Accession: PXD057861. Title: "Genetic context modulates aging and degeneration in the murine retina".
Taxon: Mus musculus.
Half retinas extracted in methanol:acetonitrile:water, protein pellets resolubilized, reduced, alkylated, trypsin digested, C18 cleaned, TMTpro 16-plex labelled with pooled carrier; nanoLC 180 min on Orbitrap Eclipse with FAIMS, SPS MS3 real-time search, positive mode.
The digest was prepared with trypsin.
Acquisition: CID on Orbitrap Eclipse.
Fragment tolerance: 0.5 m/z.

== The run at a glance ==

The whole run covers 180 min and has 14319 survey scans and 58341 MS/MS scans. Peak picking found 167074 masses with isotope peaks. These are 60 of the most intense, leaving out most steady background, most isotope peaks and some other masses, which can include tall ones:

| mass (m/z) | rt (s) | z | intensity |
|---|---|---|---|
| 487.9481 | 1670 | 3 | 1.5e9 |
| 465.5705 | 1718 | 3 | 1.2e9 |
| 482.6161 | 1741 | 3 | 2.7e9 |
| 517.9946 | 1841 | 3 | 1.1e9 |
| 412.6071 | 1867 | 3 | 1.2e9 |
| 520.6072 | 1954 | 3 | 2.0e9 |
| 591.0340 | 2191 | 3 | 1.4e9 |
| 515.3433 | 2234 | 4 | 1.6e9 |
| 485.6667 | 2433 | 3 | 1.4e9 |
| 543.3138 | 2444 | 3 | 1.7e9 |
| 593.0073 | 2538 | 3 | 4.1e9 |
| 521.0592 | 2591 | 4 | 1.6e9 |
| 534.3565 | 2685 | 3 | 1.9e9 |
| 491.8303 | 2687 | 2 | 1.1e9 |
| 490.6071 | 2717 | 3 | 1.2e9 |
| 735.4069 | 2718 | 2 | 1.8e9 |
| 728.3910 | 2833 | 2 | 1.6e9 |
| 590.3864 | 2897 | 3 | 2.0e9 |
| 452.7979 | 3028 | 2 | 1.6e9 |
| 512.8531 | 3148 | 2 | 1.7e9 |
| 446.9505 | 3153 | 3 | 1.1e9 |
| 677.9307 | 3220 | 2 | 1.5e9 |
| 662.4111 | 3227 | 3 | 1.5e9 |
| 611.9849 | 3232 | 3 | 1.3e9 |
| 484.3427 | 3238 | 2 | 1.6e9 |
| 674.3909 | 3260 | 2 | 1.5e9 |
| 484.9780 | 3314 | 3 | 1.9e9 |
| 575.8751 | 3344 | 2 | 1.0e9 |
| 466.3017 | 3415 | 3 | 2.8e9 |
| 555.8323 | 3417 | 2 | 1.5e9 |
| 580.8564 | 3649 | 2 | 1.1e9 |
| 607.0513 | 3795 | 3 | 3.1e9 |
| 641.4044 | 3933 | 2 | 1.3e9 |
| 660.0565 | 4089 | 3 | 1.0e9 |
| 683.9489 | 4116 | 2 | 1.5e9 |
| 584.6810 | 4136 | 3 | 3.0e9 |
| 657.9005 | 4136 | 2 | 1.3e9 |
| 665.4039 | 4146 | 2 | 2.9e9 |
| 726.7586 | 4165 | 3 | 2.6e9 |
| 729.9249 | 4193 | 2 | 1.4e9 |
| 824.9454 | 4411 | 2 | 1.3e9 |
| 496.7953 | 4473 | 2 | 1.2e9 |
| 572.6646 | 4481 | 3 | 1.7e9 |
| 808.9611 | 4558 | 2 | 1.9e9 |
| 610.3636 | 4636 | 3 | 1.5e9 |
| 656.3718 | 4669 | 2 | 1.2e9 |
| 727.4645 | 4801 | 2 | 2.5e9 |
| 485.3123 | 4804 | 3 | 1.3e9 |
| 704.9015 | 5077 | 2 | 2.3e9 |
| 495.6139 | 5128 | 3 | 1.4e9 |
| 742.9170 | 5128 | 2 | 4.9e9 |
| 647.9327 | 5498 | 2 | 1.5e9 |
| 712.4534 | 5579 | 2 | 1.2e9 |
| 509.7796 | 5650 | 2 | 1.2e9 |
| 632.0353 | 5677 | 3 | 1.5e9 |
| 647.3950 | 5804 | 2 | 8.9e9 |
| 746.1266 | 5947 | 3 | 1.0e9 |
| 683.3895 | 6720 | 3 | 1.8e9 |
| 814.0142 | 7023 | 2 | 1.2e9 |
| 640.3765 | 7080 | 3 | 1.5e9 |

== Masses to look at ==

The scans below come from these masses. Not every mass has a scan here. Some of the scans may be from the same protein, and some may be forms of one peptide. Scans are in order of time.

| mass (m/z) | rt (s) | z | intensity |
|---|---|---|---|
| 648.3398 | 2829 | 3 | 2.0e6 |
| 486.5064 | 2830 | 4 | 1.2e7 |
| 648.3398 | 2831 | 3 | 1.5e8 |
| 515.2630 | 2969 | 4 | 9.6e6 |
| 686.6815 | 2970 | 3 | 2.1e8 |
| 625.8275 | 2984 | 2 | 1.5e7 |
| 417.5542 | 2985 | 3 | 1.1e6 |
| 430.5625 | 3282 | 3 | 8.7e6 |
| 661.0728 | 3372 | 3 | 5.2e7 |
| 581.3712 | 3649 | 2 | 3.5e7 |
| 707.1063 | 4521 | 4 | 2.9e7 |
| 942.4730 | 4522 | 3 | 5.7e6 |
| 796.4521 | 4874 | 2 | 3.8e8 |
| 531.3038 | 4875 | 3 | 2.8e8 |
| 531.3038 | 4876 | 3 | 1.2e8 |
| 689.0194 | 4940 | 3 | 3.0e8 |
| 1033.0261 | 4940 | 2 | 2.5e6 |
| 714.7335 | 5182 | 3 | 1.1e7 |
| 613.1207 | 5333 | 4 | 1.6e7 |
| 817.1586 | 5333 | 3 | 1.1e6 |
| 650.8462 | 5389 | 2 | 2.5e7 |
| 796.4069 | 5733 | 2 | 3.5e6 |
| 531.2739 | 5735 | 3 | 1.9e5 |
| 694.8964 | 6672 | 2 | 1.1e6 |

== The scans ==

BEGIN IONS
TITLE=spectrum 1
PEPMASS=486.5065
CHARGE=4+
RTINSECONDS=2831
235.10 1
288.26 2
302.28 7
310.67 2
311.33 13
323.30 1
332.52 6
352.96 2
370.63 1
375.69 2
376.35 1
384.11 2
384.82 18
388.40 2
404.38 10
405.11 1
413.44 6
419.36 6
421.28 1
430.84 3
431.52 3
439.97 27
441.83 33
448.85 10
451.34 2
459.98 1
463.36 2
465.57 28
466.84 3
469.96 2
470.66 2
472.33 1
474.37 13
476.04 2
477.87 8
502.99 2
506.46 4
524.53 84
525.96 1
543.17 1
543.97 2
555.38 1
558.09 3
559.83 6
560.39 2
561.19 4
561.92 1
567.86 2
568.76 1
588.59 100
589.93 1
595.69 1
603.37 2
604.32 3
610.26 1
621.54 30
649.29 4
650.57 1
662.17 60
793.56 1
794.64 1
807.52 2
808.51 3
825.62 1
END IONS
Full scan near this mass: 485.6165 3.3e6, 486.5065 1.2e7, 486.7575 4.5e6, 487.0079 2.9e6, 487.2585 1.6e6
Candidate sequences: {"(+304.21)-NSDFGAPHPQVQSVR": "98%"}
From: Beta-crystallin B2 (Crybb2, P62696)
Marked peaks:
311.33 → b3^2
384.82 → b4^2
419.36 → b1
441.83 → y12^3
448.85 → b6^2
506.46 → b2
524.53 → y9^2
588.59 → y5 or y11^2
621.54 → b3
662.17 → y12^2
807.52 → b5-H2O
808.51 → b5-NH3

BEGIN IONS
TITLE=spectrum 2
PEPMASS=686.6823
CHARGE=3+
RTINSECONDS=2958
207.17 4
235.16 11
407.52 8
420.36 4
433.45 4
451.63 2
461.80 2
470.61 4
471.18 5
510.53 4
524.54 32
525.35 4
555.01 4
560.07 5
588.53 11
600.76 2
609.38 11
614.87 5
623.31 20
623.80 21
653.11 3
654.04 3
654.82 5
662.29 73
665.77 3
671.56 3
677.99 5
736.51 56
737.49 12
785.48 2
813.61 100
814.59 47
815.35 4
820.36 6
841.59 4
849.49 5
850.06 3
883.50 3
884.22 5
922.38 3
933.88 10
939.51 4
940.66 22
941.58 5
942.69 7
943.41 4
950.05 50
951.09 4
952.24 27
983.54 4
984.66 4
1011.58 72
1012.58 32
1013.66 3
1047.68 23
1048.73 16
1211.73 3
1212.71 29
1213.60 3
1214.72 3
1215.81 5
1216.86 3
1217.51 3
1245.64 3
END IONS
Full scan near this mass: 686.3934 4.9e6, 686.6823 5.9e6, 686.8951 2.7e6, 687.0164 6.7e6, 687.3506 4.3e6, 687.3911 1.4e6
Relative to scan 1, the neutral mass is about 115.03 Da heavier. The peaks in common include scan 1's y9^2 and y12^2. Shifted by that mass: scan 1's b3 to 736.51 (b4 here).
Candidate sequences: {"(+304.21)-DNSDFGAPHPQVQSVR": "99%"}
From: Beta-crystallin B2 (Crybb2, P62696)
Marked peaks:
407.52 → y7^2
420.36 → b1
524.54 → y9^2
555.01 → b8^2
560.07 → y10^2
588.53 → y5
623.31 → b9^2
662.29 → y12^2
736.51 → b4
737.49 → b4 13C
785.48 → b12^2
813.61 → y7
814.59 → y7 13C
849.49 → b13^2
883.50 → b5
933.88 → b15-H2O^2
940.66 → b6
941.58 → b6 13C
942.69 → b15^2
1011.58 → b7
1012.58 → b7 13C
1047.68 → y9
1048.73 → y9 13C
1245.64 → b9

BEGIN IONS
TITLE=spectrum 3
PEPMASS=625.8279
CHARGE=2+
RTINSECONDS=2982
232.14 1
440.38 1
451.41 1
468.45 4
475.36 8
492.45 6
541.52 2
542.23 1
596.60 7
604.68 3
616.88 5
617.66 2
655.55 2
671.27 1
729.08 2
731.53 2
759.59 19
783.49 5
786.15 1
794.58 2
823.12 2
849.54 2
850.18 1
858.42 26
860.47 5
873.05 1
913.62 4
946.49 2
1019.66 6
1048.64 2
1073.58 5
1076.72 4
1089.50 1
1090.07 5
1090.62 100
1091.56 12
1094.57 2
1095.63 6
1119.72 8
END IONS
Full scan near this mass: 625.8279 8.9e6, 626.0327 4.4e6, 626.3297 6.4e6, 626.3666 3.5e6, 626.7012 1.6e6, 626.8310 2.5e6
Candidate sequences: {"(+304.21)-YQYPGYR": "98%"}
From: Beta-crystallin B2 (Crybb2, P62696) (or a close relative)
Marked peaks:
468.45 → b1
475.36 → y4-NH3
492.45 → y4
596.60 → b2
731.53 → a3
759.59 → b3
783.49 → y6
913.62 → b5
1076.72 → b6

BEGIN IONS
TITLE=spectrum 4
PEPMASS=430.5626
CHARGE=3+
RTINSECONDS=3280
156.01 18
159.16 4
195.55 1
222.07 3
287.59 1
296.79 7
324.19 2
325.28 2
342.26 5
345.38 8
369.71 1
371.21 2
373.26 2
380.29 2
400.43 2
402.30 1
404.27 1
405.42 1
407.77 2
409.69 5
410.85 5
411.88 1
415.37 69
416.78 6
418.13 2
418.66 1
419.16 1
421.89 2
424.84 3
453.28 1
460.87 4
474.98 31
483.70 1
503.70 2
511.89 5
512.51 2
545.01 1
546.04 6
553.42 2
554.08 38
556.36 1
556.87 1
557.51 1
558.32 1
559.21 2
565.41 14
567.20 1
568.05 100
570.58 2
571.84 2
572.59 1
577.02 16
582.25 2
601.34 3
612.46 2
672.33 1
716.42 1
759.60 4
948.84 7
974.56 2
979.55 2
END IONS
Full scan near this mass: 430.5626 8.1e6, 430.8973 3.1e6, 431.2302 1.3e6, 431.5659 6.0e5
Candidate sequences: {"(+304.21)-IRDMQWH": "99%"}
From: Beta-crystallin B2 (Crybb2, P62696)
Marked peaks:
156.01 → y1
159.16 → imm. W
342.26 → y2
345.38 → b3^2
410.85 → b4^2
424.84 → parent-H2O^3
474.98 → b5^2
568.05 → b6^2
601.34 → y4

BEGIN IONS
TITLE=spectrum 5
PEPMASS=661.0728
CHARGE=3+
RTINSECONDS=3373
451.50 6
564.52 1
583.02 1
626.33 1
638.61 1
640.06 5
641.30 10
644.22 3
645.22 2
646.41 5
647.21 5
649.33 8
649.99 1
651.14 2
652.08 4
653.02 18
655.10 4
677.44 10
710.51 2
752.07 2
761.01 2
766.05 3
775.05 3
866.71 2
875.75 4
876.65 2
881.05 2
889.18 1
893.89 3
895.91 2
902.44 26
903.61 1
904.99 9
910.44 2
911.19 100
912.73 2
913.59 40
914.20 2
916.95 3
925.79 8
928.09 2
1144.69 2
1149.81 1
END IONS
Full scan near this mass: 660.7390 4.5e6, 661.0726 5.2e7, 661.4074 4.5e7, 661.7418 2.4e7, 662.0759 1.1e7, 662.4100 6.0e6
Candidate sequences: {"(+304.21)-RTDSLSSLRPIK(+304.21)": "99%"}
From: Beta-crystallin B2 (Crybb2, P62696)
Marked peaks:
451.50 → y1
649.33 → a3
653.02 → y9^2
677.44 → b3
752.07 → y11-H2O^2
761.01 → y11^2
766.05 → b11^2
913.59 → y5-NH3

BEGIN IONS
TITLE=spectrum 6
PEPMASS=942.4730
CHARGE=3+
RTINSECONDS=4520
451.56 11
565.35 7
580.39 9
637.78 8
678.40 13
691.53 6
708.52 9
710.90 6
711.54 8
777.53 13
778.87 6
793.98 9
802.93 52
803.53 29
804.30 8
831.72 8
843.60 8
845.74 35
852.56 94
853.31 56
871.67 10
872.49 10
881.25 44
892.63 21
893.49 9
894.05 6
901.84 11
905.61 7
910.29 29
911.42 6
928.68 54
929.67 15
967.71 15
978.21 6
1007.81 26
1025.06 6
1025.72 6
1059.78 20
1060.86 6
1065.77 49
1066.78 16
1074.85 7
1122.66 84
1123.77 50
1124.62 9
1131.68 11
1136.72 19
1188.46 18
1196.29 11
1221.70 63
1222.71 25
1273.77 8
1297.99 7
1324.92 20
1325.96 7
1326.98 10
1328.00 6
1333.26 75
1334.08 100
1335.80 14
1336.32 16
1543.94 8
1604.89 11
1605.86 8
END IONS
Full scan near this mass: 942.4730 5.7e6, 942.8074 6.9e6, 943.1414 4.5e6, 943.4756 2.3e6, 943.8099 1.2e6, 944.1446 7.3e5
Candidate sequences: {"(+304.21)-MEIVDDDVPSFHAHGYQEK(+304.21)": "99%"}
From: Beta-crystallin B2 (Crybb2, P62696)
Marked peaks:
451.56 → y1
565.35 → b2
580.39 → y2
691.53 → y3-NH3
708.52 → y3
802.93 → y11^2
843.60 → y12-H2O^2
845.74 → b12^2
852.56 → y12^2
871.67 → y4
881.25 → b13^2
892.63 → b5
893.49 → b5 13C
910.29 → y13^2
928.68 → y5
929.67 → y5 13C
967.71 → y14^2
978.21 → b15^2
1025.06 → y15^2
1059.78 → b16^2
1065.77 → y6
1066.78 → y6 13C
1074.85 → y16^2
1122.66 → b7
1136.72 → y7
1188.46 → b18^2
1221.70 → b8
1222.71 → b8 13C
1273.77 → y8
1604.89 → y11
1605.86 → y11 13C

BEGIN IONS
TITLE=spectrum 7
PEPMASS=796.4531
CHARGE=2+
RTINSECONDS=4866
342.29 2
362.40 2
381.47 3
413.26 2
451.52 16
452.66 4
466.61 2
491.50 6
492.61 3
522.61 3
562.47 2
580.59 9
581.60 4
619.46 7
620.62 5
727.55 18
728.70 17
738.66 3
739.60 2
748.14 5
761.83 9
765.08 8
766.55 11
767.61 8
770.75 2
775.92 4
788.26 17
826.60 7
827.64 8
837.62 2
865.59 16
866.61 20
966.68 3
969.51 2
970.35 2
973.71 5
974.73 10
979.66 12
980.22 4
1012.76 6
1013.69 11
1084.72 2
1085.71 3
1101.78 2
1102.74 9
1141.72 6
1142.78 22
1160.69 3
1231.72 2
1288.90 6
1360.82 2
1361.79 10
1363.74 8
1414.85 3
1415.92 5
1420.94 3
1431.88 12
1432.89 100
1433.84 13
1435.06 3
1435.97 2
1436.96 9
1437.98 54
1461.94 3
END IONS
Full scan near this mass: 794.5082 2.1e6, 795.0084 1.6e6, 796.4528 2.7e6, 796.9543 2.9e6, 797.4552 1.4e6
Candidate sequences: {"(+304.21)-GEQFVFEK(+304.21)": "99%"}
From: Beta-crystallin B2 (Crybb2, P62696)
Marked peaks:
362.40 → b1
451.52 → y1
452.66 → y1 13C
491.50 → b2
492.61 → b2 13C
562.47 → y2-H2O
580.59 → y2
581.60 → y2 13C
619.46 → b3
727.55 → y3
766.55 → b4
826.60 → y4
837.62 → a5
865.59 → b5
973.71 → y5
1012.76 → b6
1084.72 → y6-NH3
1101.78 → y6
1141.72 → b7

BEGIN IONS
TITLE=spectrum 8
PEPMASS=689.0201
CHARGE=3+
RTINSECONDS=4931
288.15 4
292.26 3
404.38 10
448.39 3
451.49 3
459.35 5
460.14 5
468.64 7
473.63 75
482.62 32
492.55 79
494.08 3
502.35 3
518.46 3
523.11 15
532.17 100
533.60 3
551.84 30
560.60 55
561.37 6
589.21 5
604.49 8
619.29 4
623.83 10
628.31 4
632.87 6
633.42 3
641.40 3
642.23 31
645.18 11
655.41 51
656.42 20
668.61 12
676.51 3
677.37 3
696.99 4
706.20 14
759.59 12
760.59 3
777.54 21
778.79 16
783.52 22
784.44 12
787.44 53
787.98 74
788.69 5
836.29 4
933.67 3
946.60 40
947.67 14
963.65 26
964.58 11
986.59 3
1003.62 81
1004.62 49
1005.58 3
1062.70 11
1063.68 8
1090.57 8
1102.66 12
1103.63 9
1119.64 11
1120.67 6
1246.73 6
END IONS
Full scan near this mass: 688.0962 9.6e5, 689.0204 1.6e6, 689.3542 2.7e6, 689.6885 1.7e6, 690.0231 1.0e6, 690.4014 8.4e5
Candidate sequences: {"(+304.21)-VQSGTWVGYQYPGYR": "99%"}
From: Beta-crystallin B2 (Crybb2, P62696)
Marked peaks:
404.38 → b1
473.63 → y7^2
482.62 → b6^2
492.55 → y4
502.35 → y8^2
523.11 → b7-H2O^2
532.17 → b7^2
551.84 → y9^2
560.60 → b8^2
642.23 → b9^2
645.18 → y10^2
655.41 → y5
656.42 → y5 13C
676.51 → b4
696.99 → b10-H2O^2
706.20 → b10^2
759.59 → b5-H2O
777.54 → b5
778.79 → b11-H2O^2
783.52 → y6
784.44 → y6 13C
787.44 → b11^2
836.29 → b12^2
946.60 → y7
947.67 → y7 13C
963.65 → b6
964.58 → b6 13C
986.59 → y8-NH3
1003.62 → y8
1004.62 → y8 13C
1062.70 → b7
1063.68 → b7 13C
1102.66 → y9
1103.63 → y9 13C
1119.64 → b8
1120.67 → b8 13C

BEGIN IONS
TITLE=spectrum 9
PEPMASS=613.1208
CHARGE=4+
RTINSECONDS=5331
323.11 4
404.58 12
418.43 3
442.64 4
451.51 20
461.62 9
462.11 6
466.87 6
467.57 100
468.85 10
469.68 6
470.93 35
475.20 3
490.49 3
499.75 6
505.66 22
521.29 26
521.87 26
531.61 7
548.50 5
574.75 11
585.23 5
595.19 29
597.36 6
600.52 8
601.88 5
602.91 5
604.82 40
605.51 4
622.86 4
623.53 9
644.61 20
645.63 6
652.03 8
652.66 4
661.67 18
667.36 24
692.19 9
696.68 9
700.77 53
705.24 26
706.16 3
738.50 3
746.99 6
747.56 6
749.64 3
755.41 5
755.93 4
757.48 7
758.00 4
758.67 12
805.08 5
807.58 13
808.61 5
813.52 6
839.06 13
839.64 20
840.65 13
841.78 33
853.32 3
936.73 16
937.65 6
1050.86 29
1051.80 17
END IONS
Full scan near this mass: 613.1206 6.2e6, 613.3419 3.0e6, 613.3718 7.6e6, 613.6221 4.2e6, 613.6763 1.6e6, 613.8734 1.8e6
Candidate sequences: {"(+304.21)-IILYENPNFTGK(+304.21)K(+304.21)": "99%"}
From: Beta-crystallin B2 (Crybb2, P62696)
Marked peaks:
404.58 → b4^2
418.43 → b1
451.51 → y1
467.57 → y7^3
470.93 → y3^2
505.66 → y8^3
531.61 → b2
574.75 → b7^2
595.19 → y5^2
644.61 → b3
645.63 → b3 13C
652.03 → y6^2
700.77 → y7^2
705.24 → b9^2
807.58 → b4
808.61 → b4 13C
936.73 → b5
937.65 → b5 13C
1050.86 → b6
1051.80 → b6 13C

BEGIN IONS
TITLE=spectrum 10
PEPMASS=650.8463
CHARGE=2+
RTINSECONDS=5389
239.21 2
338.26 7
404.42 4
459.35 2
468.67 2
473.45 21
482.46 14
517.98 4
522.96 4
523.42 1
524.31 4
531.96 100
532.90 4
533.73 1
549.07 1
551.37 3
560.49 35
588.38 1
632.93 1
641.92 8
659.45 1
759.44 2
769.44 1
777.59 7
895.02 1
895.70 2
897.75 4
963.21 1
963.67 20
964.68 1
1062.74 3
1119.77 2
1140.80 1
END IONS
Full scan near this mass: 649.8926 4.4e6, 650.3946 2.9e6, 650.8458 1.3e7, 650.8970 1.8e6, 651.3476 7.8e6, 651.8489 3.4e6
Relative to scan 8, this peptide measures about 764.36 Da lighter. Recurring here: scan 8's b1, b5, b6, b7 and b8. Shifted by that mass: scan 8's y8 to 239.21 (y2 here), y9 to 338.26 (y3 here).
Candidate sequences: {"(+304.21)-VQSGTWVGY": "99%"}
From: Beta-crystallin B2 (Crybb2, P62696)
Marked peaks:
239.21 → y2
338.26 → y3
404.42 → b1
524.31 → y4
641.92 → parent-H2O^2
659.45 → b4-NH3
777.59 → b5
963.67 → b6
964.68 → b6 13C
1062.74 → b7
1119.77 → b8

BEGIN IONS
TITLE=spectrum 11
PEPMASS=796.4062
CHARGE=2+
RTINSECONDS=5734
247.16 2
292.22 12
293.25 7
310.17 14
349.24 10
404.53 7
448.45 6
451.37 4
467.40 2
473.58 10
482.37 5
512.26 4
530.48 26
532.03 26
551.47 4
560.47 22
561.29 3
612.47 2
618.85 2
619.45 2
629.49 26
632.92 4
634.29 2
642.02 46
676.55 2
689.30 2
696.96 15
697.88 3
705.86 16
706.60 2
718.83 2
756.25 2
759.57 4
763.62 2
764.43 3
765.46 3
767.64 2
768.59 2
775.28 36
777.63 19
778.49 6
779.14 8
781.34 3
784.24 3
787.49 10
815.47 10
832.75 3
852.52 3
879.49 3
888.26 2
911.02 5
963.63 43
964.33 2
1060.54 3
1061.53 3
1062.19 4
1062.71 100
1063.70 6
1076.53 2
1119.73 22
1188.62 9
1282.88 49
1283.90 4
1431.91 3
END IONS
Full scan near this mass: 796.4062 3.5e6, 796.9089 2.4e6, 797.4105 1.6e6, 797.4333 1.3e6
Compared with scan 10, the neutral mass is about 291.12 Da heavier. The peaks in common include scan 10's b1, b5, b6, b7 and b8. Moved by the same mass: scan 10's y2 to 530.48 (y4 here), y3 to 629.49 (y5 here), y4 to 815.47 (y6 here).
Candidate sequences: {"(+304.21)-VQSGTWVGYQY": "99%"}
From: Beta-crystallin B2 (Crybb2, P62696)
Marked peaks:
292.22 → y2-H2O
310.17 → y2
404.53 → b1
473.58 → y3
512.26 → y4-H2O
530.48 → y4
612.47 → y5-NH3
619.45 → b3
629.49 → y5
676.55 → b4
759.57 → b5-H2O
777.63 → b5
778.49 → b5 13C
787.49 → parent-H2O^2
815.47 → y6
963.63 → b6
1060.54 → y9
1062.71 → b7
1063.70 → b7 13C
1119.73 → b8
1188.62 → y10
1282.88 → b9
1283.90 → b9 13C

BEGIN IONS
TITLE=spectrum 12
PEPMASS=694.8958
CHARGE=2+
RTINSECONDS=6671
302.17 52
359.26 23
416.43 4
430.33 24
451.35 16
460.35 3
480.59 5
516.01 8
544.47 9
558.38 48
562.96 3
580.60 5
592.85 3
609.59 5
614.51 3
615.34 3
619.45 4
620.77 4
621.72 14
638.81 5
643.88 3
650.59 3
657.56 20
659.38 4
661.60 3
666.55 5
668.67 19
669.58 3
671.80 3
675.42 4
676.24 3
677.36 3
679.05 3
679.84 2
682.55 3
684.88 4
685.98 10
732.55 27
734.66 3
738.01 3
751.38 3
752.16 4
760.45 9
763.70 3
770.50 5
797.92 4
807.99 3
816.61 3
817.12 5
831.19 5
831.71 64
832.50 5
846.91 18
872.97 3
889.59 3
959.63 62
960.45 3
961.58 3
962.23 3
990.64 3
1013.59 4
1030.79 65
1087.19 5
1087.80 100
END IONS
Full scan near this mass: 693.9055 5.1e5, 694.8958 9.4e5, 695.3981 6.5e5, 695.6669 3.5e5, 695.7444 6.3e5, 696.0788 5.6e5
Candidate sequences: {"(+304.21)-AGSVLVQAGPW": "99%"}
From: Beta-crystallin B2 (Crybb2, P62696)
Marked peaks:
302.17 → y2
359.26 → y3
430.33 → y4
558.38 → y5
619.45 → b4
657.56 → y6
685.98 → parent-H2O^2
732.55 → b5
770.50 → y7
831.71 → b6
959.63 → b7
960.45 → b7 13C
1030.79 → b8
1087.80 → b9

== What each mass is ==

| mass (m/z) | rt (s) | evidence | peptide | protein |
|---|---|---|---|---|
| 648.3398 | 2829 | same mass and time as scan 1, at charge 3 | (+304.21)-NSDFGAPHPQVQSVR | Crybb2 |
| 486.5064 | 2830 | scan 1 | (+304.21)-NSDFGAPHPQVQSVR | Crybb2 |
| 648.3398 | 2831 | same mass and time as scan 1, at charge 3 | (+304.21)-NSDFGAPHPQVQSVR | Crybb2 |
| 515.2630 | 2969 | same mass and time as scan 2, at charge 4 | (+304.21)-DNSDFGAPHPQVQSVR | Crybb2 |
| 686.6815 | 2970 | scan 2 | (+304.21)-DNSDFGAPHPQVQSVR | Crybb2 |
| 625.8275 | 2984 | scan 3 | (+304.21)-YQYPGYR | Crybb2 (or a close relative) |
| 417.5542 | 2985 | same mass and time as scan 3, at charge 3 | (+304.21)-YQYPGYR | Crybb2 (or a close relative) |
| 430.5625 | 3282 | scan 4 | (+304.21)-IRDMQWH | Crybb2 |
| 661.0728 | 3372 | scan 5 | (+304.21)-RTDSLSSLRPIK(+304.21) | Crybb2 |
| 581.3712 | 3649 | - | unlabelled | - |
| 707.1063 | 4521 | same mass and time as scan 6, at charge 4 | (+304.21)-MEIVDDDVPSFHAHGYQEK(+304.21) | Crybb2 |
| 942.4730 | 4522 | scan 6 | (+304.21)-MEIVDDDVPSFHAHGYQEK(+304.21) | Crybb2 |
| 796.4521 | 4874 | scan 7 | (+304.21)-GEQFVFEK(+304.21) | Crybb2 |
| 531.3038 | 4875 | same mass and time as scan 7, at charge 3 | (+304.21)-GEQFVFEK(+304.21) | Crybb2 |
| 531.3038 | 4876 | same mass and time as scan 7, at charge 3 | (+304.21)-GEQFVFEK(+304.21) | Crybb2 |
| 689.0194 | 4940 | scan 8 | (+304.21)-VQSGTWVGYQYPGYR | Crybb2 |
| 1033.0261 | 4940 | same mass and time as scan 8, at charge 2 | (+304.21)-VQSGTWVGYQYPGYR | Crybb2 |
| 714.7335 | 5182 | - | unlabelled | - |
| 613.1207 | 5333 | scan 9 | (+304.21)-IILYENPNFTGK(+304.21)K(+304.21) | Crybb2 |
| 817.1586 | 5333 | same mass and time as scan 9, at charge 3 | (+304.21)-IILYENPNFTGK(+304.21)K(+304.21) | Crybb2 |
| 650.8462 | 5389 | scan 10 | (+304.21)-VQSGTWVGY | Crybb2 |
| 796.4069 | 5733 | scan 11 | (+304.21)-VQSGTWVGYQY | Crybb2 |
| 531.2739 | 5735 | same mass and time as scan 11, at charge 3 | (+304.21)-VQSGTWVGYQY | Crybb2 |
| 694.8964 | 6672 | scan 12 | (+304.21)-AGSVLVQAGPW | Crybb2 |

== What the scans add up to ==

- Scans 1, 2, 3, 4, 5, 6, 7, 8, 9, 10, 11 and 12: 12 peptides of Beta-crystallin B2 (Crybb2, P62696). These scans cover residues 49-59, 69-76, 90-101, 109-140, 146-160, 173-188 and 190-196 of its 205 residues. 1 of the peptides could also come from a close relative.